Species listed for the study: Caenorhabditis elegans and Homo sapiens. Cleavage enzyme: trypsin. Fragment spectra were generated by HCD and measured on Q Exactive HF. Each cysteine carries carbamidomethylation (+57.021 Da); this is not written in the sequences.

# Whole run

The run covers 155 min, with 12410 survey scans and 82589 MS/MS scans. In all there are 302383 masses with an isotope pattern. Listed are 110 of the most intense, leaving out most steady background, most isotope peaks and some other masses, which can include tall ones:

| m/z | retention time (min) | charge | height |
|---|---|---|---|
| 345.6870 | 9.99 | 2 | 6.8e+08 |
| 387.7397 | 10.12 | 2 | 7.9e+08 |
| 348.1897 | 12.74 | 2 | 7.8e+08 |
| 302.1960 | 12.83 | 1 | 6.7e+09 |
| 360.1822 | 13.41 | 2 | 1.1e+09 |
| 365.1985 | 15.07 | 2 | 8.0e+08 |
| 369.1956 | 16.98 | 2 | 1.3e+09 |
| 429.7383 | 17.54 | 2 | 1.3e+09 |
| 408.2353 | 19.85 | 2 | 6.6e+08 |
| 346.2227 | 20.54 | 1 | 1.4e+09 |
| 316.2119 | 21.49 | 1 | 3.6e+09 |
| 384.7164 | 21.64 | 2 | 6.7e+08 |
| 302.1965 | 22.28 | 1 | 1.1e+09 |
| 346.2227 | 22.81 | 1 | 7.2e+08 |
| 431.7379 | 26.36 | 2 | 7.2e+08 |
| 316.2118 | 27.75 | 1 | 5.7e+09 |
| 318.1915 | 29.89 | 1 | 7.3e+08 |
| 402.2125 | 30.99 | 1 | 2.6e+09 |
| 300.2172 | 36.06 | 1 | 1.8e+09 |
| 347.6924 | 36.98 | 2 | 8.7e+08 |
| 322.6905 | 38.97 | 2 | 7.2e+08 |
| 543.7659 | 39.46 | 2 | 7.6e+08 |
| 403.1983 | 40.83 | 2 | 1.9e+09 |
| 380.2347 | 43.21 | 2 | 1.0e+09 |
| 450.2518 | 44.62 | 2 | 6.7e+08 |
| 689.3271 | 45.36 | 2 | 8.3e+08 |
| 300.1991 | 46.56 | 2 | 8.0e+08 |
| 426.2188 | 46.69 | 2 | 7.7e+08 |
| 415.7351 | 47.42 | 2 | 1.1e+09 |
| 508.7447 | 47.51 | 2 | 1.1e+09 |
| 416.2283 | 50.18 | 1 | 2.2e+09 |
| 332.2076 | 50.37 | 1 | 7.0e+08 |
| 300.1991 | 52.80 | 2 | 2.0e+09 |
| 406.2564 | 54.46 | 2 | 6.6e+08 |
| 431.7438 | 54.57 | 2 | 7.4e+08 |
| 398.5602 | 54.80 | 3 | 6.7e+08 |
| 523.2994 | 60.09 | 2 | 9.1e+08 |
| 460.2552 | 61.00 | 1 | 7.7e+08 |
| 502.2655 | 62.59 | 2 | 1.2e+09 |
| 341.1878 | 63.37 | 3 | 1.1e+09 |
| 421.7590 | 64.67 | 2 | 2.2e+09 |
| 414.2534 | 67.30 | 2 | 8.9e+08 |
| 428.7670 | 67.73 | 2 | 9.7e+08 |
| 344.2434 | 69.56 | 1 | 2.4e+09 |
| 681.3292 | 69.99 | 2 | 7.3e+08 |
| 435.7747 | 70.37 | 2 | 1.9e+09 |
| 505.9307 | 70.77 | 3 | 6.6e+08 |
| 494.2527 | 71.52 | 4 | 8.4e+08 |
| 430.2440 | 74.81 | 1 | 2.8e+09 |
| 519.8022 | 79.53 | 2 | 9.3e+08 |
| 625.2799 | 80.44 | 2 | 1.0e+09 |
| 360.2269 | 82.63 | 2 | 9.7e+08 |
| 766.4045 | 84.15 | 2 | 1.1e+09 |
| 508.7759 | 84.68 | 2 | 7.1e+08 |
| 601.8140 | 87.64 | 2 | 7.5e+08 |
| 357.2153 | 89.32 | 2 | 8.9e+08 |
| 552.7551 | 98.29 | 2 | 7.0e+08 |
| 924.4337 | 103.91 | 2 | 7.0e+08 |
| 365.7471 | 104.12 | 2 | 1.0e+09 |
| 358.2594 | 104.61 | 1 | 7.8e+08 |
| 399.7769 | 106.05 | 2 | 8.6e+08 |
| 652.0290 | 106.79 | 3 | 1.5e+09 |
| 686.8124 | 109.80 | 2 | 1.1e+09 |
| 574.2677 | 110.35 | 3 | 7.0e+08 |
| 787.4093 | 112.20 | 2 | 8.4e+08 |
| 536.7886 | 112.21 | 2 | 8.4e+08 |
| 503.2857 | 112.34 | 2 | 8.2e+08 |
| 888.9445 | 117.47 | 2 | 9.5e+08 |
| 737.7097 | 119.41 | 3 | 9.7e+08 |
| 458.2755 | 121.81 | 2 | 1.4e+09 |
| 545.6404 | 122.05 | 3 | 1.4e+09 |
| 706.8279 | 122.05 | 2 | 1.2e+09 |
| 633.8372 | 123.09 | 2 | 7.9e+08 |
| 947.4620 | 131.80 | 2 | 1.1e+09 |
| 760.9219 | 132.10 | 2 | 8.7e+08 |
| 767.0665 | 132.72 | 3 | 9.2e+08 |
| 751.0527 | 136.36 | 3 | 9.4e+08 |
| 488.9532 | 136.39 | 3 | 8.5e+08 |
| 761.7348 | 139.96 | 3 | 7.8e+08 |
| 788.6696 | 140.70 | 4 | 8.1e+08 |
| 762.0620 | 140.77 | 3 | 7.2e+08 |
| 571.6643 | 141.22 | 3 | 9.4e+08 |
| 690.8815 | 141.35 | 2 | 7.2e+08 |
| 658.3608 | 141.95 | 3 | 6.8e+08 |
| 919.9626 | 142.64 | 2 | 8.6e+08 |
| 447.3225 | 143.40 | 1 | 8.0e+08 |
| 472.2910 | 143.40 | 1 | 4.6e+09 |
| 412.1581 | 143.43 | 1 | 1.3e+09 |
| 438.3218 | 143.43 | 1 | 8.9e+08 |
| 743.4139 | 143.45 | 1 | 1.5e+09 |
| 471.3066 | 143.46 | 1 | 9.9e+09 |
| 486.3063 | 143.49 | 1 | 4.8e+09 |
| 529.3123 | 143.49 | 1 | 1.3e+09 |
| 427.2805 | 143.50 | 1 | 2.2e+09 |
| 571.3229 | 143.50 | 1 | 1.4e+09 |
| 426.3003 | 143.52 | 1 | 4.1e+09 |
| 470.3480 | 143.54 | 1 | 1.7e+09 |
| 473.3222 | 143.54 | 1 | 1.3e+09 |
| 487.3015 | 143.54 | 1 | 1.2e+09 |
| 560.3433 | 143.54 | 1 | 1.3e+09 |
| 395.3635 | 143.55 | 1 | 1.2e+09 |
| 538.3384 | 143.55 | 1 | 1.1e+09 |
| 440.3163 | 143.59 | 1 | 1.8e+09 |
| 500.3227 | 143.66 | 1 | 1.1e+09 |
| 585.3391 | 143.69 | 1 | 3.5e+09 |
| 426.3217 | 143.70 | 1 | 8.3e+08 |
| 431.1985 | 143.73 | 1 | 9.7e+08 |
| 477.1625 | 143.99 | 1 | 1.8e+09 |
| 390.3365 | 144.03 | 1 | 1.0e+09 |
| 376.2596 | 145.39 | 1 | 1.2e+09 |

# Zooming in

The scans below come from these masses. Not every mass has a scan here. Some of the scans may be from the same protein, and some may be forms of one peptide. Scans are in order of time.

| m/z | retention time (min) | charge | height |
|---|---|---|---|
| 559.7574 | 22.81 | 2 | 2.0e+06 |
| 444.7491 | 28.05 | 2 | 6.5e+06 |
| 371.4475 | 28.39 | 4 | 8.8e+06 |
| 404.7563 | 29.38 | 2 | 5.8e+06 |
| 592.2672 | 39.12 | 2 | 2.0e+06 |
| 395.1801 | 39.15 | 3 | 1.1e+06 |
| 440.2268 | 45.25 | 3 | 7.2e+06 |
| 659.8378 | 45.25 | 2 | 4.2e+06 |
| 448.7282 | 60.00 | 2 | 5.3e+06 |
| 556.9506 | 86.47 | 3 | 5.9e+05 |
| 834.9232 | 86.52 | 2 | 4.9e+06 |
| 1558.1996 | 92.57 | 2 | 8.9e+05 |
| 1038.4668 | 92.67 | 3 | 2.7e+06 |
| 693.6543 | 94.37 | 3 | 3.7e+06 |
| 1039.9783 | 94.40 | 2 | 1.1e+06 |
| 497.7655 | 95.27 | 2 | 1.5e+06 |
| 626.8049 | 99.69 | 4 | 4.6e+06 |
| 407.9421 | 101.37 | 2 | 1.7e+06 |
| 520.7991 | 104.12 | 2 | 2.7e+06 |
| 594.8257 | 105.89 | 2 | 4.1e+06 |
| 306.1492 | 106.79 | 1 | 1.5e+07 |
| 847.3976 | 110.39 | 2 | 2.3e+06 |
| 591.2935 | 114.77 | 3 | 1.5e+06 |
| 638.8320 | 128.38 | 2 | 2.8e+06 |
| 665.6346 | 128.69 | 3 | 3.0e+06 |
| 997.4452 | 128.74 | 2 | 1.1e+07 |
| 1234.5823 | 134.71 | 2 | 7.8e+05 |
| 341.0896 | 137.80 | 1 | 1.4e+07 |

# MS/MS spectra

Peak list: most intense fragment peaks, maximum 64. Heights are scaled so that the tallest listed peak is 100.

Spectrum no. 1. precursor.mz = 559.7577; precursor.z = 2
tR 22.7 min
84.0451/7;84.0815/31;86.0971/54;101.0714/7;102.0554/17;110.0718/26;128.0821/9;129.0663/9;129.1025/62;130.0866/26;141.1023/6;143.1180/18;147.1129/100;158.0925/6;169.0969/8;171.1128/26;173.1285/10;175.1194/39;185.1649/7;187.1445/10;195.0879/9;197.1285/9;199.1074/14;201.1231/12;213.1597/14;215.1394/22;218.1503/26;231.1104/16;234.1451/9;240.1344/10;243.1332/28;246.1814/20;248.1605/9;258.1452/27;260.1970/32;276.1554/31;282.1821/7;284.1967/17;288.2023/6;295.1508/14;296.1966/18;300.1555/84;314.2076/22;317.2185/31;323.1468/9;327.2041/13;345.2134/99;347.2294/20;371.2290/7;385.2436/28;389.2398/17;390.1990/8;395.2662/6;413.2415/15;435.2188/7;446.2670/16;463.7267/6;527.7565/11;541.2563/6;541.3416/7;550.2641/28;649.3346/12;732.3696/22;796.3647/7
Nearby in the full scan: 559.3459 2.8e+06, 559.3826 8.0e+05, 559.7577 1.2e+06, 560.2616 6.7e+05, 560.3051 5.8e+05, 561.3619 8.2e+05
Matches:
1. GAGHM[+15.9949]VPYDR	85%
Fragment matches: 175.1194 [y1] | 550.2641 [y4] | 110.0718 [imm. H] | 732.3696 [y6-CH4SO] | 295.1508 [a4] | 649.3346 [y5] | 527.7565 [parent-CH4SO^2+] | 129.0663 [b2] | 323.1468 [b4] | 796.3647 [y6] | 101.0714 [a2] | 158.0925 [a3]

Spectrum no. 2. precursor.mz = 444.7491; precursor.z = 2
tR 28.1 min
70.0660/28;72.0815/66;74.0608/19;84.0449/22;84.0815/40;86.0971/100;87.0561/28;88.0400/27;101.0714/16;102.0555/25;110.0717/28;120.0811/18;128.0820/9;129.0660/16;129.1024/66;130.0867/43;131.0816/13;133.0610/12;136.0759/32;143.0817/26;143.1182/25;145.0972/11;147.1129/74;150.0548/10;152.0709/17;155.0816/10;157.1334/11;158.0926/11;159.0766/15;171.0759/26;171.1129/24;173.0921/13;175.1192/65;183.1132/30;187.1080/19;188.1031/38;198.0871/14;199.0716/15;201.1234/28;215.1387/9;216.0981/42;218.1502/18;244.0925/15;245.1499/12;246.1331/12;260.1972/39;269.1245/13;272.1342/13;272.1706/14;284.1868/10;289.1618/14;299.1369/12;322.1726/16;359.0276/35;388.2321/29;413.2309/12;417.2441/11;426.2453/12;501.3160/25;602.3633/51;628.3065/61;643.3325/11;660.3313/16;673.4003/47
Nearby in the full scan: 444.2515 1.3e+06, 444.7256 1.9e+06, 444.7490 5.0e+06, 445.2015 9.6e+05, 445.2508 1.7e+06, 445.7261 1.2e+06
Matches:
1. NTATLVNR	99%
Fragment matches: 86.0971 [imm. L/I] | 72.0815 [imm. V] | 175.1192 [y1] | 602.3633 [y5] | 673.4003 [y6] | 216.0981 [b2] | 188.1031 [a2] | 388.2321 [y3] | 87.0561 [a1] | 501.3160 [y4] | 74.0608 [imm. T] | 199.0716 [b2-NH3] | 198.0871 [b2-H2O] | 289.1618 [y2] | 269.1245 [b3-H2O] | 272.1342 [y2-NH3] | 158.0926 [y1-NH3]

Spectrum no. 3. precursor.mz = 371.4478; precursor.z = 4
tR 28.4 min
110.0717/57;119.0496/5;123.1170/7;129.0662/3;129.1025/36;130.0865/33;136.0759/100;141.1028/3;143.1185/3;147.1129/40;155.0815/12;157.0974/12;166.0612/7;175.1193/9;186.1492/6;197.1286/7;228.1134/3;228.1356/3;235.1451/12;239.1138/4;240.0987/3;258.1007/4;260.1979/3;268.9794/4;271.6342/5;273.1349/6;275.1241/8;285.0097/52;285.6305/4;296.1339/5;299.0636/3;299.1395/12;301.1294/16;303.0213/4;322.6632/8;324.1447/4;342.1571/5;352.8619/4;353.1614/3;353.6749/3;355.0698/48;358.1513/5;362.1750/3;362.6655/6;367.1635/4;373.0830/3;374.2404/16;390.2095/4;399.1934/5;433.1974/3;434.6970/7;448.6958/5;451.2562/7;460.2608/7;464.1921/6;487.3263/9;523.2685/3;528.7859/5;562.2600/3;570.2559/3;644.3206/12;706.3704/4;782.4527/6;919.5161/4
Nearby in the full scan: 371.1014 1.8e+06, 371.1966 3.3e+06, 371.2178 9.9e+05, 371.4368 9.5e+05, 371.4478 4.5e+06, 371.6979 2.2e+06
Matches: none found

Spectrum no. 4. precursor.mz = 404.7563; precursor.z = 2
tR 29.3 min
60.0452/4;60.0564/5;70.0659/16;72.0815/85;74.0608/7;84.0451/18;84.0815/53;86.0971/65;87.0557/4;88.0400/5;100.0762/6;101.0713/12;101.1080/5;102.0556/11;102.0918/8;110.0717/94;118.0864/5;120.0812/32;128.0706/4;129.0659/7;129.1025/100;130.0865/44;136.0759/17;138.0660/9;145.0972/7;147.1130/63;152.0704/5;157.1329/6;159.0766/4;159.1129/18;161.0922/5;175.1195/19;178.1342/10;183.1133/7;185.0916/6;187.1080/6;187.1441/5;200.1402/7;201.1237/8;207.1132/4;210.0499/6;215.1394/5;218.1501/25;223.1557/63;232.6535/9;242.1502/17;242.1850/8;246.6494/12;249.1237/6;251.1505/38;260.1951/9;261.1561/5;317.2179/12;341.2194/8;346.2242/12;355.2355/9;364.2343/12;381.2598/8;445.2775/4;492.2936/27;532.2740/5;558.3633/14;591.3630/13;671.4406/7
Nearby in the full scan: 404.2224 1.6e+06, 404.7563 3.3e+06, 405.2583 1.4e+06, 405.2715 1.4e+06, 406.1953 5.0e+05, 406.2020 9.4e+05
Matches:
1. HILQVAK	99%
Fragment matches: 129.1025 [y1-H2O] | 110.0717 [imm. H] | 72.0815 [imm. V] | 86.0971 [imm. L/I] | 147.1130 [y1] | 223.1557 [a2] | 84.0815 [imm. K-NH3] | 130.0865 [y1-NH3] | 251.1505 [b2] | 492.2936 [b4] | 218.1501 [y2] | 84.0451 [imm. Q-NH3] | 242.1502 [LQ internal] | 558.3633 [y5] | 591.3630 [b5] | 364.2343 [b3] | 101.0713 [imm. Q] | 346.2242 [b3-H2O] | 246.6494 [b4^2+] | 317.2179 [y3] | 355.2355 [ILQ internal] | 201.1237 [y2-NH3] | 341.2194 [LQV internal] | 200.1402 [y2-H2O] | 671.4406 [y6] | 101.1080 [imm. K] | 445.2775 [y4]

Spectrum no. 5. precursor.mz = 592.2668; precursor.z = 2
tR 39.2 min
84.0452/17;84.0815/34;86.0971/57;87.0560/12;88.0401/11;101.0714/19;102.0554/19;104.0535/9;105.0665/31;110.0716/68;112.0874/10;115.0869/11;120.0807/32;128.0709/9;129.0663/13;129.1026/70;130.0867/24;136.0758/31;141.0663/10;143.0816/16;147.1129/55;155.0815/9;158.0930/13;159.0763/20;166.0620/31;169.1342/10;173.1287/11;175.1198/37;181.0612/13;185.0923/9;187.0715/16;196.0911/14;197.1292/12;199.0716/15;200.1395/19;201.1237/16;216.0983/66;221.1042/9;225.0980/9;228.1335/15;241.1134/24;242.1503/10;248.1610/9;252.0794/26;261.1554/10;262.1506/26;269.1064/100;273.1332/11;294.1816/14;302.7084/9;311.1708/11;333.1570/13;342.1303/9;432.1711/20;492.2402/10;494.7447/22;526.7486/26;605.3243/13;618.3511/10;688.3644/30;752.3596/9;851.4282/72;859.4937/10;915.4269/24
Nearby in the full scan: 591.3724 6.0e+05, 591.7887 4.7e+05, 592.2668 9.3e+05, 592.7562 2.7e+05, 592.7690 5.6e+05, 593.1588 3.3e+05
Matches:
1. MHYM[+15.9949]LTESR	99%
Fragment matches: 269.1064 [b2] | 851.4282 [y7-CH4SO] | 110.0716 [imm. H] | 86.0971 [imm. L/I] | 175.1198 [y1] | 136.0758 [imm. Y] | 688.3644 [y6-CH4SO] | 262.1506 [y2] | 526.7486 [y8^2+] | 915.4269 [y7] | 241.1134 [a2] | 494.7447 [y8-CH4SO^2+] | 432.1711 [b3] | 102.0554 [imm. E] | 84.0452 [imm. E-H2O] | 605.3243 [y5] | 158.0930 [y1-NH3] | 492.2402 [y4] | 112.0874 [imm. R-NH3] | 752.3596 [y6] | 104.0535 [imm. M]

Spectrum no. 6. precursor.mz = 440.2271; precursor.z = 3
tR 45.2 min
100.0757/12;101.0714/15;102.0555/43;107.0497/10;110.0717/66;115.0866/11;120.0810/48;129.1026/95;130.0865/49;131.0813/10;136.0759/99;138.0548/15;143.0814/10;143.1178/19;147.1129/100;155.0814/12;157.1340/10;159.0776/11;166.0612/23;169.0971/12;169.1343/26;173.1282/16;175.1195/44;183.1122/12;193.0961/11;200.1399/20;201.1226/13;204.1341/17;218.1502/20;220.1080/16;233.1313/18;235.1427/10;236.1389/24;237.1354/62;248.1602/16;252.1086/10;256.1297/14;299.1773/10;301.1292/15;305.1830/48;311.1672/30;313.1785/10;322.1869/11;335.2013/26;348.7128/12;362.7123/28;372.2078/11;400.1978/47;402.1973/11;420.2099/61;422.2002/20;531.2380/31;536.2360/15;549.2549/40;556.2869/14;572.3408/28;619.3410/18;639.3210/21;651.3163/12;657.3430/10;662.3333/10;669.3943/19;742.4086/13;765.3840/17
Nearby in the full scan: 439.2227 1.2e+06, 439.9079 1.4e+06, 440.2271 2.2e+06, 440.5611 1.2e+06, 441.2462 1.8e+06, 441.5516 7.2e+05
Matches:
1. VHYVGTLEN[+0.9840]GTK	99%
Fragment matches: 147.1129 [y1] | 136.0759 [imm. Y] | 129.1026 [y1-H2O] | 110.0717 [imm. H] | 237.1354 [b2] | 420.2099 [y4] | 130.0865 [y1-NH3] | 305.1830 [y3] | 400.1978 [b3] | 102.0555 [imm. E] | 549.2549 [y5] | 531.2380 [y5-H2O] | 639.3210 [b6-H2O] | 248.1602 [y2] | 301.1292 [HY internal] | 556.2869 [b5] | 159.0776 [GT internal] | 402.1973 [y4-H2O] | 372.2078 [a3] | 662.3333 [y6] | 657.3430 [b6] | 131.0813 [GT-CO internal]

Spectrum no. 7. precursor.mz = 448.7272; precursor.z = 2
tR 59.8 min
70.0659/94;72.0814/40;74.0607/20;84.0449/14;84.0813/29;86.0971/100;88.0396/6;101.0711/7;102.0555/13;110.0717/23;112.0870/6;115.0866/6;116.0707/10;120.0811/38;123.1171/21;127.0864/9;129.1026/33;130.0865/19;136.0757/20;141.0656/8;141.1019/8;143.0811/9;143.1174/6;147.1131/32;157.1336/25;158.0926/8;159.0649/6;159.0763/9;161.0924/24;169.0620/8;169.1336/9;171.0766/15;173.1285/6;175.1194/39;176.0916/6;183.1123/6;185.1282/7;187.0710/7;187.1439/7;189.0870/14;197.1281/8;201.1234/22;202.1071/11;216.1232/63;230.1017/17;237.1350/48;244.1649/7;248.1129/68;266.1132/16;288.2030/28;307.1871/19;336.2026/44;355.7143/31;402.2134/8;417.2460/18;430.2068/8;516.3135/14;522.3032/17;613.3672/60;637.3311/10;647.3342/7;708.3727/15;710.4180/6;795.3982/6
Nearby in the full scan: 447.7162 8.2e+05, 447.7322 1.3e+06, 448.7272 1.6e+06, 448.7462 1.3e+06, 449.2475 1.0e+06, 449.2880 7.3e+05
Matches:
1. TSADFSLR	99%
Fragment matches: 86.0971 [imm. L/I] | 175.1194 [y1] | 120.0811 [imm. F] | 288.2030 [y2] | 161.0924 [a2] | 74.0607 [a1] | 522.3032 [y4] | 708.3727 [y6] | 171.0766 [b2-H2O] | 189.0870 [b2] | 637.3311 [y5] | 158.0926 [y1-NH3] | 112.0870 [imm. R-NH3] | 795.3982 [y7] | 88.0396 [imm. D]

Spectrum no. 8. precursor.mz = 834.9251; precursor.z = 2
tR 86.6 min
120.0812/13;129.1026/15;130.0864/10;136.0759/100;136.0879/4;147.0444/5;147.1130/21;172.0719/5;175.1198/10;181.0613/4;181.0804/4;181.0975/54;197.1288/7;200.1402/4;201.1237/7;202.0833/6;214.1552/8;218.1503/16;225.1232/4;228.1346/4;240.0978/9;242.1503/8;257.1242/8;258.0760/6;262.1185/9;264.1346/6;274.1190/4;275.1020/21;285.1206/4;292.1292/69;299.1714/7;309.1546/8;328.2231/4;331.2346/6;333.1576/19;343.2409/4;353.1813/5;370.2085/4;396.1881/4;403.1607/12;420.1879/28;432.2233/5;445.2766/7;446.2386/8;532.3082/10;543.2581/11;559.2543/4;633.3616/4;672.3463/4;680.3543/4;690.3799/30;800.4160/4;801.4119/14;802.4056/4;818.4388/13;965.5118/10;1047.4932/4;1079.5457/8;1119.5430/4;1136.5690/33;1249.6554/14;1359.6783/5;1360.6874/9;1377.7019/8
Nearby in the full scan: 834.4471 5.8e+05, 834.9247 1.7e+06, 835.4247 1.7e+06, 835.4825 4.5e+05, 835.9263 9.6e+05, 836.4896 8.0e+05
Matches:
1. YQQLGNFQGTSNLAK	99%
Fragment matches: 136.0759 [imm. Y] | 292.1292 [b2] | 1136.5690 [y11] | 690.3799 [y7] | 420.1879 [b3] | 275.1020 [b2-NH3] | 147.1130 [y1] | 333.1576 [FQG internal] | 218.1503 [y2] | 129.1026 [y1-H2O] | 1249.6554 [y12] | 801.4119 [y8-NH3] | 120.0812 [imm. F] | 818.4388 [y8] | 403.1607 [b3-NH3] | 532.3082 [y5] | 965.5118 [y9] | 130.0864 [y1-NH3] | 262.1185 [NF internal] | 1360.6874 [y13-NH3] | 257.1242 [QQ internal] | 214.1552 [QL-CO internal] | 1377.7019 [y13] | 1079.5457 [y10] | 242.1503 [QL internal] | 201.1237 [y2-NH3] | 299.1714 [QLG internal] | 445.2766 [y4] | 202.0833 [SN internal] | 264.1346 [a2] | 331.2346 [y3] | 432.2233 [LGNF internal] | 172.0719 [GN internal] | 274.1190 [b2-H2O] | 370.2085 [QQL internal] | 200.1402 [y2-H2O] | 680.3543 [y13-H2O^2+] | 633.3616 [y6] | 228.1346 [NL internal]

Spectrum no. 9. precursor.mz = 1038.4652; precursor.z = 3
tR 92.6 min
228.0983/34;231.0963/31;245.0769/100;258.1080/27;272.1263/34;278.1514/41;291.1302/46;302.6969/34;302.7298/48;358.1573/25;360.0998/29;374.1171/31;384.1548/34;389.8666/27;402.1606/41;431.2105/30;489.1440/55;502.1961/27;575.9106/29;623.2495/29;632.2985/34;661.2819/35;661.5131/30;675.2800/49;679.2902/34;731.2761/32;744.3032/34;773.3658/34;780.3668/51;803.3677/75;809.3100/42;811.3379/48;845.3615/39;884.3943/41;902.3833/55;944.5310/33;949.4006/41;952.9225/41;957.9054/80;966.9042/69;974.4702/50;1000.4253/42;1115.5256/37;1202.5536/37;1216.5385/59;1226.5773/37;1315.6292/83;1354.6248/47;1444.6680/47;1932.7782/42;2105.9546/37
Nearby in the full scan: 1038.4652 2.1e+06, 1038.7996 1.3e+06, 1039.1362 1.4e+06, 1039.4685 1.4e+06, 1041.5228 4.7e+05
Matches:
1. ISTEEDKPTNTVEDEDEIVASTSGSSTSNA	90%
Fragment matches: 1315.6292 [b12] | 957.9054 [b17-H2O^2+] | 803.3677 [b7] | 966.9042 [b17^2+] | 1216.5385 [b11] | 902.3833 [b16^2+] | 489.1440 [EDED internal] | 780.3668 [b14^2+] | 675.2800 [b6] | 811.3379 [y9] | 1444.6680 [b13] | 291.1302 [y3] | 1932.7782 [b17] | 1115.5256 [b10] | 1202.5536 [b22^2+] | 374.1171 [EED internal] | 431.2105 [b4] | 360.0998 [DED internal] | 623.2495 [y7] | 358.1573 [DEI internal]

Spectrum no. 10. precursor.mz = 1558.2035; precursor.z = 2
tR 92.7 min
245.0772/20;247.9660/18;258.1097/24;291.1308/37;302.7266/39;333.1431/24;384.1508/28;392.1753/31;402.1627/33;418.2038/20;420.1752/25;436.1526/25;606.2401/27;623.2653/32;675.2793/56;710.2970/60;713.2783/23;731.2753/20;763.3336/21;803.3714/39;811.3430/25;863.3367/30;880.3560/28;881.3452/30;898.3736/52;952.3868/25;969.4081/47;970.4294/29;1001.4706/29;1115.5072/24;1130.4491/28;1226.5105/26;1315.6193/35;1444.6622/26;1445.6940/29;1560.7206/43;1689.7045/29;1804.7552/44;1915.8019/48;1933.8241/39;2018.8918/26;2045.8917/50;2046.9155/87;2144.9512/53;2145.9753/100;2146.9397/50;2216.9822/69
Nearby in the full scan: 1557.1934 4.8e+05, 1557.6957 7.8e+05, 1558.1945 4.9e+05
Matches:
1. ISTEEDKPTNTVEDEDEIVASTSGSSTSNA picked at isotope +2	90%
Fragment matches: 710.2970 [y8] | 675.2793 [b6] | 2144.9512 [b19] | 898.3736 [y10] | 2045.8917 [b18] | 1915.8019 [b17-NH3] | 969.4081 [y11] | 803.3714 [b7] | 291.1308 [y3] | 1315.6193 [b12] | 623.2653 [y7] | 392.1753 [y4] | 881.3452 [y10-NH3] | 1001.4706 [b9] | 880.3560 [y10-H2O] | 606.2401 [y7-NH3] | 1444.6622 [b13] | 952.3868 [y11-NH3] | 811.3430 [y9] | 1115.5072 [b10] | 245.0772 [ED internal]

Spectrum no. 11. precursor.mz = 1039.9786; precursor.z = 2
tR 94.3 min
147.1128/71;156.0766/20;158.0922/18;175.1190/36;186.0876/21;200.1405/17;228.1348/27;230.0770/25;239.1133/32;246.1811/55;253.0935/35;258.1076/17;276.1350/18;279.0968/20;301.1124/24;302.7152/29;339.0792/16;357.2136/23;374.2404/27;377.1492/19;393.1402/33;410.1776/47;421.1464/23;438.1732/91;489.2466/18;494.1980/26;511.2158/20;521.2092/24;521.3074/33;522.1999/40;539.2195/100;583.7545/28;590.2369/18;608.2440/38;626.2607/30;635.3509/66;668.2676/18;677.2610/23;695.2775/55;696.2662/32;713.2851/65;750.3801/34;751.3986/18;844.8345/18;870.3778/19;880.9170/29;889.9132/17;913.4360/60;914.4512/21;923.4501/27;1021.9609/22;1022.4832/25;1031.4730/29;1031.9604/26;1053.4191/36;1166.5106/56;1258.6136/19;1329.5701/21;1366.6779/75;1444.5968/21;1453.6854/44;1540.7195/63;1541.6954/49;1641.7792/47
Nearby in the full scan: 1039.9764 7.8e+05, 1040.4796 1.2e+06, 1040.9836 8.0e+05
Matches:
1. NADHTSSPENIYDNFQVK	99%
Fragment matches: 539.2195 [b5] | 438.1732 [b4] | 1366.6779 [y11] | 147.1128 [y1] | 635.3509 [y5] | 713.2851 [b7] | 1540.7195 [y13] | 913.4360 [y7] | 1166.5106 [b11] | 695.2775 [b7-H2O] | 246.1811 [y2] | 410.1776 [a4] | 1641.7792 [y14] | 1453.6854 [y12] | 522.1999 [b5-NH3] | 608.2440 [b6-H2O] | 1053.4191 [b10] | 253.0935 [DH internal] | 750.3801 [y6] | 393.1402 [YDN internal] | 521.3074 [y4] | 239.1133 [HT internal] | 696.2662 [b7-NH3] | 626.2607 [b6] | 1031.4730 [parent-NH3^2+] | 880.9170 [y15-H2O^2+] | 583.7545 [b11^2+] | 228.1348 [NI internal] | 374.2404 [y3] | 230.0770 [DN internal] | 301.1124 [b3] | 521.2092 [b5-H2O] | 421.1464 [b4-NH3] | 357.2136 [y3-NH3] | 186.0876 [b2] | 1329.5701 [b12] | 1444.5968 [b13] | 279.0968 [YD internal] | 489.2466 [NFQV internal] | 844.8345 [b15-NH3^2+] | 158.0922 [a2] | 276.1350 [FQ internal] | 200.1405 [NI-CO internal] | 889.9132 [y15^2+]

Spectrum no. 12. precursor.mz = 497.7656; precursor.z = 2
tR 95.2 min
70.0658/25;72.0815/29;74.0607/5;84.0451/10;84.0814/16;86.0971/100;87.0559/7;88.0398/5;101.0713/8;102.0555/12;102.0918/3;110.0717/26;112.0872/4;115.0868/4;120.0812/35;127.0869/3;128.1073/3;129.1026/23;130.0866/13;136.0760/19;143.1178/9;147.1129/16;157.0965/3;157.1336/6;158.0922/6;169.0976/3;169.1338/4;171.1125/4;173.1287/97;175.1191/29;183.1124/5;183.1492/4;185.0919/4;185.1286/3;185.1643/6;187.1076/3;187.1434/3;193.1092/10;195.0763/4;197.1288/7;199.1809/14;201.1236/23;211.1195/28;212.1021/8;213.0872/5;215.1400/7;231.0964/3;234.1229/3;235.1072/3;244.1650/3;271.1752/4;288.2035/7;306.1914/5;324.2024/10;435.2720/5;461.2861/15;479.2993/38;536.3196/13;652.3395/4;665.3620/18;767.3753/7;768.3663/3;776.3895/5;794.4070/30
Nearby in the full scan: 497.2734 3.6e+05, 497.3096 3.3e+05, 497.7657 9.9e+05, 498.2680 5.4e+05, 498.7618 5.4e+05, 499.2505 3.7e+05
Matches:
1. SLEETFLR	99%
Fragment matches: 86.0971 [imm. L/I] | 173.1287 [a2] | 120.0812 [imm. F] | 794.4070 [y6] | 175.1191 [y1] | 201.1236 [b2] | 665.3620 [y5] | 536.3196 [y4] | 102.0555 [imm. E] | 84.0451 [imm. E-H2O] | 288.2035 [y2] | 158.0922 [y1-NH3] | 74.0607 [imm. T] | 776.3895 [y6-H2O] | 183.1124 [b2-H2O] | 213.0872 [ET-H2O internal] | 435.2720 [y3] | 112.0872 [imm. R-NH3] | 271.1752 [y2-NH3] | 231.0964 [ET internal]

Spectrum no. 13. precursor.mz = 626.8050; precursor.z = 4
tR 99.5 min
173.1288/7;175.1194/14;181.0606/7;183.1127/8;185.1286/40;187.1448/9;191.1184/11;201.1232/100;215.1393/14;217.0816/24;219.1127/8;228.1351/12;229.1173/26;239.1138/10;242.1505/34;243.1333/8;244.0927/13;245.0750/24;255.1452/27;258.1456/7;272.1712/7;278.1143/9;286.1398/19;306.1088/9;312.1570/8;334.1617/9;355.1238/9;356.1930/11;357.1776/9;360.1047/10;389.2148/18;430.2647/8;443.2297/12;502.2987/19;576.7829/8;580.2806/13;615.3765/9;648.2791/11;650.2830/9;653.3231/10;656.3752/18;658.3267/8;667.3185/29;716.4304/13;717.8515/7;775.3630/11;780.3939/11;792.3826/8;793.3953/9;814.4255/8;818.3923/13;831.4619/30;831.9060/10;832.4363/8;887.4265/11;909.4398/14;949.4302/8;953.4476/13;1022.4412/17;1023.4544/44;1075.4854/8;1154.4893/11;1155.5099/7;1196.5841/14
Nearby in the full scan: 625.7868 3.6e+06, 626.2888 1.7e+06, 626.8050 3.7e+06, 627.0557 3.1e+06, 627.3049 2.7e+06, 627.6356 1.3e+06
Matches:
1. LAGLDEDQLDTHSTVEISHSTHV	99%
Fragment matches: 185.1286 [b2] | 242.1505 [b3] | 667.3185 [y6] | 255.1452 [y2] | 286.1398 [GLD internal] | 909.4398 [y8] | 1196.5841 [y11] | 953.4476 [y17^2+] | 580.2806 [y5] | 443.2297 [y4] | 887.4265 [y16-NH3^2+] | 780.3939 [y7] | 775.3630 [y14^2+] | 356.1930 [y3] | 831.9060 [y15^2+] | 360.1047 [DED internal] | 357.1776 [DQL internal] | 334.1617 [y6^2+] | 1075.4854 [y19^2+] | 658.3267 [y12-H2O^2+] | 717.8515 [y13^2+]

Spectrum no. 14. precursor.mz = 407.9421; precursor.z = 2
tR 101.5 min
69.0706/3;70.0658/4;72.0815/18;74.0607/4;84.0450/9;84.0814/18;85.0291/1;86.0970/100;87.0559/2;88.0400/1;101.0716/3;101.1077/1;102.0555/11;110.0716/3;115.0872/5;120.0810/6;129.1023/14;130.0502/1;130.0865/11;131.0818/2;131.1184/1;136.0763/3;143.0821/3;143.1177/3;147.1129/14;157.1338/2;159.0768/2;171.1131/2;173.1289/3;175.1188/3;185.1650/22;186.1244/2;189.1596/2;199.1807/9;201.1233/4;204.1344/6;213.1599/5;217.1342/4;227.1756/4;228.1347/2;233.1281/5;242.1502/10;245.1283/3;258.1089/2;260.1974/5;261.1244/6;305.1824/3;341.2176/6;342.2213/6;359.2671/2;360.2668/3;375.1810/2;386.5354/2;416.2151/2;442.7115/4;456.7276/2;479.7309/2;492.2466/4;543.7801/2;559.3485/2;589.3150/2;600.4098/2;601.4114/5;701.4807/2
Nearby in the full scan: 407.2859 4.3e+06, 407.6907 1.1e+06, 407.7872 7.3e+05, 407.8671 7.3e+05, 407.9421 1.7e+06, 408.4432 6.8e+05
Matches: not identified

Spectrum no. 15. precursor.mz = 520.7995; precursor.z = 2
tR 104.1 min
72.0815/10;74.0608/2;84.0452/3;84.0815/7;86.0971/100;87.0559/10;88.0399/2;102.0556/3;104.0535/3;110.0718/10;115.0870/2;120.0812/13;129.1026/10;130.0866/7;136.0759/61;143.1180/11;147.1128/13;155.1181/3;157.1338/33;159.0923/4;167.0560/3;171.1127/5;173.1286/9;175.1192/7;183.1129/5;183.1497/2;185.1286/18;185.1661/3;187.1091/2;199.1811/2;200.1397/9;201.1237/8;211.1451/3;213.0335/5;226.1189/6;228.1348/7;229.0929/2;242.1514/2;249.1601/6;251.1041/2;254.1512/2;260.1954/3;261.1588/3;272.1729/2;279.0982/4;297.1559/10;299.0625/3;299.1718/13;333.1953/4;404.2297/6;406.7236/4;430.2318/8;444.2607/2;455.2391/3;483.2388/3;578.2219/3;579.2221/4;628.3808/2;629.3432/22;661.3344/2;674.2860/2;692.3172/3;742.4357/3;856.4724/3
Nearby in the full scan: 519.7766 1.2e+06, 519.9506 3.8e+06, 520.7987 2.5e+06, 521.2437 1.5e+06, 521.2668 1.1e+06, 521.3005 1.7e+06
Matches:
1. ALNIPQAWK	99%
Fragment matches: 86.0971 [imm. L/I] | 157.1338 [a2] | 629.3432 [y5] | 185.1286 [b2] | 147.1128 [y1] | 299.1718 [b3] | 129.1026 [y1-H2O] | 297.1559 [PQA internal] | 87.0559 [imm. N] | 200.1397 [LN-CO internal] | 84.0815 [imm. K-NH3] | 130.0866 [y1-NH3] | 228.1348 [LN internal] | 404.2297 [y3] | 226.1189 [PQ internal] | 159.0923 [imm. W] | 333.1953 [y2] | 483.2388 [PQAW internal] | 84.0452 [imm. Q-NH3] | 856.4724 [y7] | 742.4357 [y6] | 211.1451 [IP internal] | 183.1497 [IP-CO internal]

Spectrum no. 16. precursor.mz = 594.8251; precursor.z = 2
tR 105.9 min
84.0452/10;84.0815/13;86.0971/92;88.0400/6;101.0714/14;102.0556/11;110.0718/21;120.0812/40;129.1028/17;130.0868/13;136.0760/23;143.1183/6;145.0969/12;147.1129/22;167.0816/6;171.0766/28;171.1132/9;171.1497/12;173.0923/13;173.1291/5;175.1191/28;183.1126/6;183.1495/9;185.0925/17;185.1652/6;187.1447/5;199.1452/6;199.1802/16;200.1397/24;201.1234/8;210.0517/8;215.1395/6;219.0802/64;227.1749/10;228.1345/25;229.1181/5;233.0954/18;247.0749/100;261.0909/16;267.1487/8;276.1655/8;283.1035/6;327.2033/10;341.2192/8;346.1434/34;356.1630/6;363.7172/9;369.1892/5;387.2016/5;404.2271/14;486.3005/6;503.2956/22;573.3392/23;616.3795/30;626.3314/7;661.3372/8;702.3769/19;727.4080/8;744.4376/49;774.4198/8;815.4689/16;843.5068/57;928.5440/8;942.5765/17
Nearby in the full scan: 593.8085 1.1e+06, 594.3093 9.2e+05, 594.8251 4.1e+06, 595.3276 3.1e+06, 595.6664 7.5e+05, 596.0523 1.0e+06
Matches:
1. DMVVQLVQTR	99%
Fragment matches: 247.0749 [b2] | 86.0971 [imm. L/I] | 219.0802 [a2] | 843.5068 [y7] | 744.4376 [y6] | 346.1434 [b3] | 616.3795 [y5] | 175.1191 [y1] | 228.1345 [VQ internal] | 200.1397 [VQ-CO internal] | 503.2956 [y4] | 942.5765 [y8] | 101.0714 [imm. Q] | 404.2271 [y3] | 171.1497 [VV-CO internal] | 327.2033 [VVQ internal] | 84.0452 [imm. Q-NH3] | 363.7172 [y6-H2O^2+] | 341.2192 [VQL internal] | 276.1655 [y2] | 727.4080 [y6-NH3] | 88.0400 [a1] | 199.1452 [VV internal] | 387.2016 [y3-NH3]

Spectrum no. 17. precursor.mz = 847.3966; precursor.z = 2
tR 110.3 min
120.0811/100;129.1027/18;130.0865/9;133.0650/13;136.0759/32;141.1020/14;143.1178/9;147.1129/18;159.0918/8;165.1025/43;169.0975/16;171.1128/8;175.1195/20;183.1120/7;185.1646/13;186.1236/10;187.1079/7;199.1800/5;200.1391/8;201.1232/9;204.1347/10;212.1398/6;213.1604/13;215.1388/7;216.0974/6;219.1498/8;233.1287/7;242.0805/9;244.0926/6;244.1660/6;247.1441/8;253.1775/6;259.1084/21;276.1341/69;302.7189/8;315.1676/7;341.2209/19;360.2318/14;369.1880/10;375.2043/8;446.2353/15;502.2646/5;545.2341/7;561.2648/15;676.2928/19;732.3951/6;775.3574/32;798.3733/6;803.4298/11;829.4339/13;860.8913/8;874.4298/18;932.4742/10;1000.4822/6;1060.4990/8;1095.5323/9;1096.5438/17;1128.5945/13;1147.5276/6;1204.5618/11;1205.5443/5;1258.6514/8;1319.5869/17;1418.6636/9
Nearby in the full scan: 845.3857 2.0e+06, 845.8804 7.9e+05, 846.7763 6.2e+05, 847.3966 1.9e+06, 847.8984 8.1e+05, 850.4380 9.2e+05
Matches:
1. FQVDGSWVVDDNQGK	99%
Fragment matches: 120.0811 [imm. F] | 276.1341 [b2] | 775.3574 [y7] | 259.1084 [b2-NH3] | 676.2928 [y6] | 129.1027 [y1-H2O] | 874.4298 [y8] | 147.1129 [y1] | 1319.5869 [y12] | 446.2353 [y4] | 561.2648 [y5] | 1204.5618 [y11] | 186.1236 [y2-H2O] | 204.1347 [y2] | 1418.6636 [y13] | 130.0865 [y1-NH3] | 375.2043 [b3] | 1060.4990 [y9] | 159.0918 [imm. W] | 315.1676 [y3-NH3] | 187.1079 [y2-NH3] | 1147.5276 [y10] | 1000.4822 [b9-H2O]

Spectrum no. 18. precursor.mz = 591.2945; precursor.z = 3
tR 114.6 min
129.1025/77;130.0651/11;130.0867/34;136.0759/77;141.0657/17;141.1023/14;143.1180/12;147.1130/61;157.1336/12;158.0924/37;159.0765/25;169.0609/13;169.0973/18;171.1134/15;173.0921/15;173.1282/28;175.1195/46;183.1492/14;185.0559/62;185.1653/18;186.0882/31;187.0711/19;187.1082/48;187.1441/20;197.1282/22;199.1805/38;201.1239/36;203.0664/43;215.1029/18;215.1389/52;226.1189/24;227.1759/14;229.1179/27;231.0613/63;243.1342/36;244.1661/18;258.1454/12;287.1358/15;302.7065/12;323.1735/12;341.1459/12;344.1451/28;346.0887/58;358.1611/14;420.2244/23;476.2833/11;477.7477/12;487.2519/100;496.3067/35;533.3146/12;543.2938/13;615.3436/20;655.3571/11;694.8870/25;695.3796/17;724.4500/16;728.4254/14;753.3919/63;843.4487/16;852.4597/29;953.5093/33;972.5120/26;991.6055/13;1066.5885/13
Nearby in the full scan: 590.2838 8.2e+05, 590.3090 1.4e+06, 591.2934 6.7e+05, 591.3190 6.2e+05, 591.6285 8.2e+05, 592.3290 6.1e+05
Matches:
1. DDDVELIEDLKPNEK	99%
Fragment matches: 487.2519 [y4] | 129.1025 [y1-H2O] | 231.0613 [b2] | 147.1130 [y1] | 346.0887 [b3] | 203.0664 [a2] | 130.0867 [y1-NH3] | 344.1451 [DVE internal] | 972.5120 [y8] | 615.3436 [y5] | 843.4487 [y7] | 358.1611 [IED internal] | 728.4254 [y6] | 543.2938 [y9^2+] | 341.1459 [PNE internal] | 258.1454 [y2-H2O] | 477.7477 [y8-H2O^2+] | 655.3571 [y11-H2O^2+]

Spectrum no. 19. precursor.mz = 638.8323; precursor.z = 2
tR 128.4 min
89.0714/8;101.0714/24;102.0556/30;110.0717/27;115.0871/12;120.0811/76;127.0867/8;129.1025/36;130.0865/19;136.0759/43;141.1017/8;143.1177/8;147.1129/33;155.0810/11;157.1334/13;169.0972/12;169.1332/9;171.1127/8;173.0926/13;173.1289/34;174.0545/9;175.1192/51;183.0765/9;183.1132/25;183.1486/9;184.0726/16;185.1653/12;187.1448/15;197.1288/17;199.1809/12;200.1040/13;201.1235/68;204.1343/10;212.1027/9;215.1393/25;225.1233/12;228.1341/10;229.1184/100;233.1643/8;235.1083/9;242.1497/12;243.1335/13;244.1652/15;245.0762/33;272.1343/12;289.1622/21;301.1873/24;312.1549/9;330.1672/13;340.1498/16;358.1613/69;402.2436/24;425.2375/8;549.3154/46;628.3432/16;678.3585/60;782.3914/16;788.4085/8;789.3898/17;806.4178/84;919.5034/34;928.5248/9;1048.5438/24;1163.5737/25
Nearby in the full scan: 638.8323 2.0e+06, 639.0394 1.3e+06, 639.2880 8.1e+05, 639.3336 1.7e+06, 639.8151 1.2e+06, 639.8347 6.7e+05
Matches:
1. LDELQEFLNR	99%
Fragment matches: 229.1184 [b2] | 806.4178 [y6] | 120.0811 [imm. F] | 358.1613 [b3] | 201.1235 [a2] | 678.3585 [y5] | 175.1192 [y1] | 549.3154 [y4] | 919.5034 [y7] | 245.0762 [DE internal] | 102.0556 [imm. E] | 215.1393 [EL-CO internal] | 1163.5737 [y9] | 402.2436 [y3] | 101.0714 [imm. Q] | 1048.5438 [y8] | 289.1622 [y2] | 789.3898 [y6-NH3] | 340.1498 [b3-H2O] | 330.1672 [a3] | 243.1335 [EL internal] | 225.1233 [EL-H2O internal] | 272.1343 [y2-NH3] | 242.1497 [LQ internal] | 228.1341 [LN internal] | 788.4085 [y6-H2O]

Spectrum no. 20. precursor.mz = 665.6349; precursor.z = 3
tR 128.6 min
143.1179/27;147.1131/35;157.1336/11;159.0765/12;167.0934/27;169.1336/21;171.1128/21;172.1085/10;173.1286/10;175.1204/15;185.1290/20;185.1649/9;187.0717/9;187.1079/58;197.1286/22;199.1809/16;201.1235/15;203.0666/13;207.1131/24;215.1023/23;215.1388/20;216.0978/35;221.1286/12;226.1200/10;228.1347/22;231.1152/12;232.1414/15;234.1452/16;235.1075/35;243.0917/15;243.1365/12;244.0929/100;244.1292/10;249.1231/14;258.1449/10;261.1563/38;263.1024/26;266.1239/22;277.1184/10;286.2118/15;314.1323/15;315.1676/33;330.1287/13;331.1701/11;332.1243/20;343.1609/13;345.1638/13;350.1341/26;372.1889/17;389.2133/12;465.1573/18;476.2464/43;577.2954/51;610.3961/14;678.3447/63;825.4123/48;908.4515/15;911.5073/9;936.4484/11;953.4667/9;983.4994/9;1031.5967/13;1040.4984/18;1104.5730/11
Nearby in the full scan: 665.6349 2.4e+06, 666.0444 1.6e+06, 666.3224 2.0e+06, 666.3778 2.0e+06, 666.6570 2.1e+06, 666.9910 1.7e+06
Matches:
1. GADVDSFDFSQFTTSQNK picked at isotope +1	99%
Fragment matches: 244.0929 [b3] | 678.3447 [y6] | 577.2954 [y5] | 825.4123 [y7] | 476.2464 [y4] | 261.1563 [y2] | 147.1131 [y1] | 216.0978 [a3] | 315.1676 [a4] | 350.1341 [DSF internal] | 332.1243 [DSF-H2O internal] | 1040.4984 [y9] | 372.1889 [y3-NH3] | 343.1609 [b4] | 330.1287 [DVD internal] | 389.2133 [y3] | 936.4484 [y8-NH3] | 244.1292 [y2-NH3] | 953.4667 [y8]

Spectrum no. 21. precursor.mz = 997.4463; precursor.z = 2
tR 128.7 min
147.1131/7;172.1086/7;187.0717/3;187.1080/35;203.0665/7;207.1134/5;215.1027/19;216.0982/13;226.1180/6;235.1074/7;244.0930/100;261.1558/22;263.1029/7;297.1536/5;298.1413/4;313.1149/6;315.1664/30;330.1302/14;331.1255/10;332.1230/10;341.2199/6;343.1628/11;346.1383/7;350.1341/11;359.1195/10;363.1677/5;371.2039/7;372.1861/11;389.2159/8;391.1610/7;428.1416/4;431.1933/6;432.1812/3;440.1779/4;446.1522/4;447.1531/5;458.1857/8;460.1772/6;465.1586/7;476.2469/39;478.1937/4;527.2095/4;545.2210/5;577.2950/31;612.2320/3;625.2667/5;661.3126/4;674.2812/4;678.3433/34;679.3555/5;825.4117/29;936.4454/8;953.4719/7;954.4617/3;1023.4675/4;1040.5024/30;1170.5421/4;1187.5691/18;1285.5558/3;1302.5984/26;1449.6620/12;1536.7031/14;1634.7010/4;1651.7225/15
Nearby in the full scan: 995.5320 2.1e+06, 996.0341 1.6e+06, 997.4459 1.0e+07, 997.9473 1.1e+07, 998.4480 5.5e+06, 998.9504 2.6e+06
Matches:
1. GADVDSFDFSQFTTSQNK	99%
Fragment matches: 244.0930 [b3] | 476.2469 [y4] | 187.1080 [DV-CO internal] | 678.3433 [y6] | 577.2950 [y5] | 315.1664 [a4] | 1040.5024 [y9] | 825.4117 [y7] | 1302.5984 [y11] | 261.1558 [y2] | 215.1027 [DV internal] | 1187.5691 [y10] | 1651.7225 [y14] | 1536.7031 [y13] | 330.1302 [DVD internal] | 216.0982 [a3] | 1449.6620 [y12] | 350.1341 [DSF internal] | 372.1861 [y3-NH3] | 343.1628 [b4] | 332.1230 [DSF-H2O internal] | 936.4454 [y8-NH3] | 389.2159 [y3] | 458.1857 [b5] | 953.4719 [y8] | 203.0665 [DS internal] | 263.1029 [FD internal] | 235.1074 [SF internal] | 147.1131 [y1] | 371.2039 [y3-H2O] | 363.1677 [FSQ internal] | 207.1134 [SF-CO internal] | 545.2210 [b6] | 527.2095 [b6-H2O] | 478.1937 [DFSQ internal] | 440.1779 [b5-H2O] | 1634.7010 [y14-NH3] | 674.2812 [b7-H2O] | 1023.4675 [y9-NH3] | 661.3126 [y6-NH3] | 1170.5421 [y10-NH3] | 187.0717 [AD internal]

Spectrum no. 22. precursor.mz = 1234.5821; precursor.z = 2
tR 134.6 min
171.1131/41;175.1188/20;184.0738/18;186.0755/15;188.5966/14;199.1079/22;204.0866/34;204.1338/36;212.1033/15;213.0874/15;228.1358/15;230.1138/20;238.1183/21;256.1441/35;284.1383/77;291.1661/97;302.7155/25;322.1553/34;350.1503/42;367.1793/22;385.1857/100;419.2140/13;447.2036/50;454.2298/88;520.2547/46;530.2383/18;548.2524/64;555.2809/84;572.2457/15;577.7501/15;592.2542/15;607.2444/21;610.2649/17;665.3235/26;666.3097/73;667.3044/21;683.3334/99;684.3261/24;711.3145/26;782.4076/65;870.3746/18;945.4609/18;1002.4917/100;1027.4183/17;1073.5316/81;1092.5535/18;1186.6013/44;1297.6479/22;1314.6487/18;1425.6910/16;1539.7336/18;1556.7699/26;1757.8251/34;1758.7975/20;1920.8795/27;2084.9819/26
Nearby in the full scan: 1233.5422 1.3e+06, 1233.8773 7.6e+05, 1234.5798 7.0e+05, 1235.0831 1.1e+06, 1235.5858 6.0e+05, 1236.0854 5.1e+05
Matches:
1. TPWYYSNNQQLAGYVQTYSGK	99%
Fragment matches: 1002.4917 [y9] | 385.1857 [b3] | 683.3334 [y6] | 291.1661 [y3] | 454.2298 [y4] | 555.2809 [y5] | 1073.5316 [y10] | 284.1383 [PW internal] | 666.3097 [y6-NH3] | 782.4076 [y7] | 548.2524 [b4] | 447.2036 [PWY internal] | 520.2547 [a4] | 1186.6013 [y11] | 350.1503 [WY internal] | 171.1131 [a2] | 204.1338 [y2] | 256.1441 [PW-CO internal] | 322.1553 [WY-CO internal] | 1757.8251 [y16] | 1920.8795 [y17] | 1556.7699 [y14] | 665.3235 [y6-H2O] | 711.3145 [b5] | 199.1079 [b2] | 367.1793 [b3-H2O] | 1297.6479 [y12-NH3] | 230.1138 [QT internal] | 530.2383 [b4-H2O] | 945.4609 [y8] | 1314.6487 [y12] | 1539.7336 [y14-NH3] | 610.2649 [PWYY internal] | 1425.6910 [y13-NH3] | 228.1358 [VQ internal] | 212.1033 [QT-H2O internal]

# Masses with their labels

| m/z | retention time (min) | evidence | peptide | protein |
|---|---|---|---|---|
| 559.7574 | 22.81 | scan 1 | GAGHM[+15.9949]VPYDR | ctsa-3.1 |
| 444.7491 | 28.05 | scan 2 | NTATLVNR | ctsa-3.1 |
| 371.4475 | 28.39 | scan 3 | unassigned | - |
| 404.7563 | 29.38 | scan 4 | HILQVAK | ctsa-3.1 |
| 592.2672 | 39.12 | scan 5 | MHYM[+15.9949]LTESR | ctsa-3.1 |
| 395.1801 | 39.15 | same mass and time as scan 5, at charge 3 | MHYM[+15.9949]LTESR | ctsa-3.1 |
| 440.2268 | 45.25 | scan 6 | VHYVGTLEN[+0.9840]GTK | fkb-6 |
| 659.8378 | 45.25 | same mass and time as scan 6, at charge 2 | VHYVGTLEN[+0.9840]GTK | fkb-6 |
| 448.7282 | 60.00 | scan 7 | TSADFSLR | ced-7 |
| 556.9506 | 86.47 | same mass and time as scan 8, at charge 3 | YQQLGNFQGTSNLAK | ctsa-3.1 |
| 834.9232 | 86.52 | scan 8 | YQQLGNFQGTSNLAK | ctsa-3.1 |
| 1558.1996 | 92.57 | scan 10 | ISTEEDKPTNTVEDEDEIVASTSGSSTSNA picked at isotope +2 | fkb-6 |
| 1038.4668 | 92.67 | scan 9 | ISTEEDKPTNTVEDEDEIVASTSGSSTSNA | fkb-6 |
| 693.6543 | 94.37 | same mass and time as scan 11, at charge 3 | NADHTSSPENIYDNFQVK | ced-7 |
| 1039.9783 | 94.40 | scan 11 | NADHTSSPENIYDNFQVK | ced-7 |
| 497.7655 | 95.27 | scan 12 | SLEETFLR | ced-7 |
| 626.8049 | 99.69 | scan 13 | LAGLDEDQLDTHSTVEISHSTHV | ced-7 |
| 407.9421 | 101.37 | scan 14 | unassigned | - |
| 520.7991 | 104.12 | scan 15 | ALNIPQAWK | ctsa-3.1 |
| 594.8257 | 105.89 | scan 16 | DMVVQLVQTR | ced-7 |
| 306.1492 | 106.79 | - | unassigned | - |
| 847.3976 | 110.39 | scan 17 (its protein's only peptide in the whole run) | FQVDGSWVVDDNQGK | aakb-2 (rests on one peptide) |
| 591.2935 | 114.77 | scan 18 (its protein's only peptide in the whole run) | DDDVELIEDLKPNEK | kup-1 (rests on one peptide) |
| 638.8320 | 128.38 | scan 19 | LDELQEFLNR | Ras modification protein ERF4 (Q9U204) |
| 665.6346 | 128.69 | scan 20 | GADVDSFDFSQFTTSQNK picked at isotope +1 | ctsa-3.1 |
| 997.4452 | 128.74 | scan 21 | GADVDSFDFSQFTTSQNK | ctsa-3.1 |
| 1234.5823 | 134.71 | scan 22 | TPWYYSNNQQLAGYVQTYSGK | ctsa-3.1 |
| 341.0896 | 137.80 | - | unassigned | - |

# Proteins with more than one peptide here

- Scans 1, 2, 4, 5, 8, 15, 20, 21 and 22: 8 peptides of Serine carboxypeptidase ctsa-3.1 (ctsa-3.1, P52716). These scans cover residues 53-61, 245-262, 333-355, 384-392, 452-458, 468-488 and 504-513 of its 574 residues.
- Scans 6, 9 and 10: 2 peptides of peptidylprolyl isomerase (fkb-6, O45418). These scans cover residues 38-49 and 402-431 of its 431 residues.
- Scans 7, 11, 12, 13 and 16: 5 peptides of ABC transporter ced-7 (ced-7, P34358). These scans cover residues 46-63, 461-468, 1611-1620 and 1674-1704 of its 1704 residues.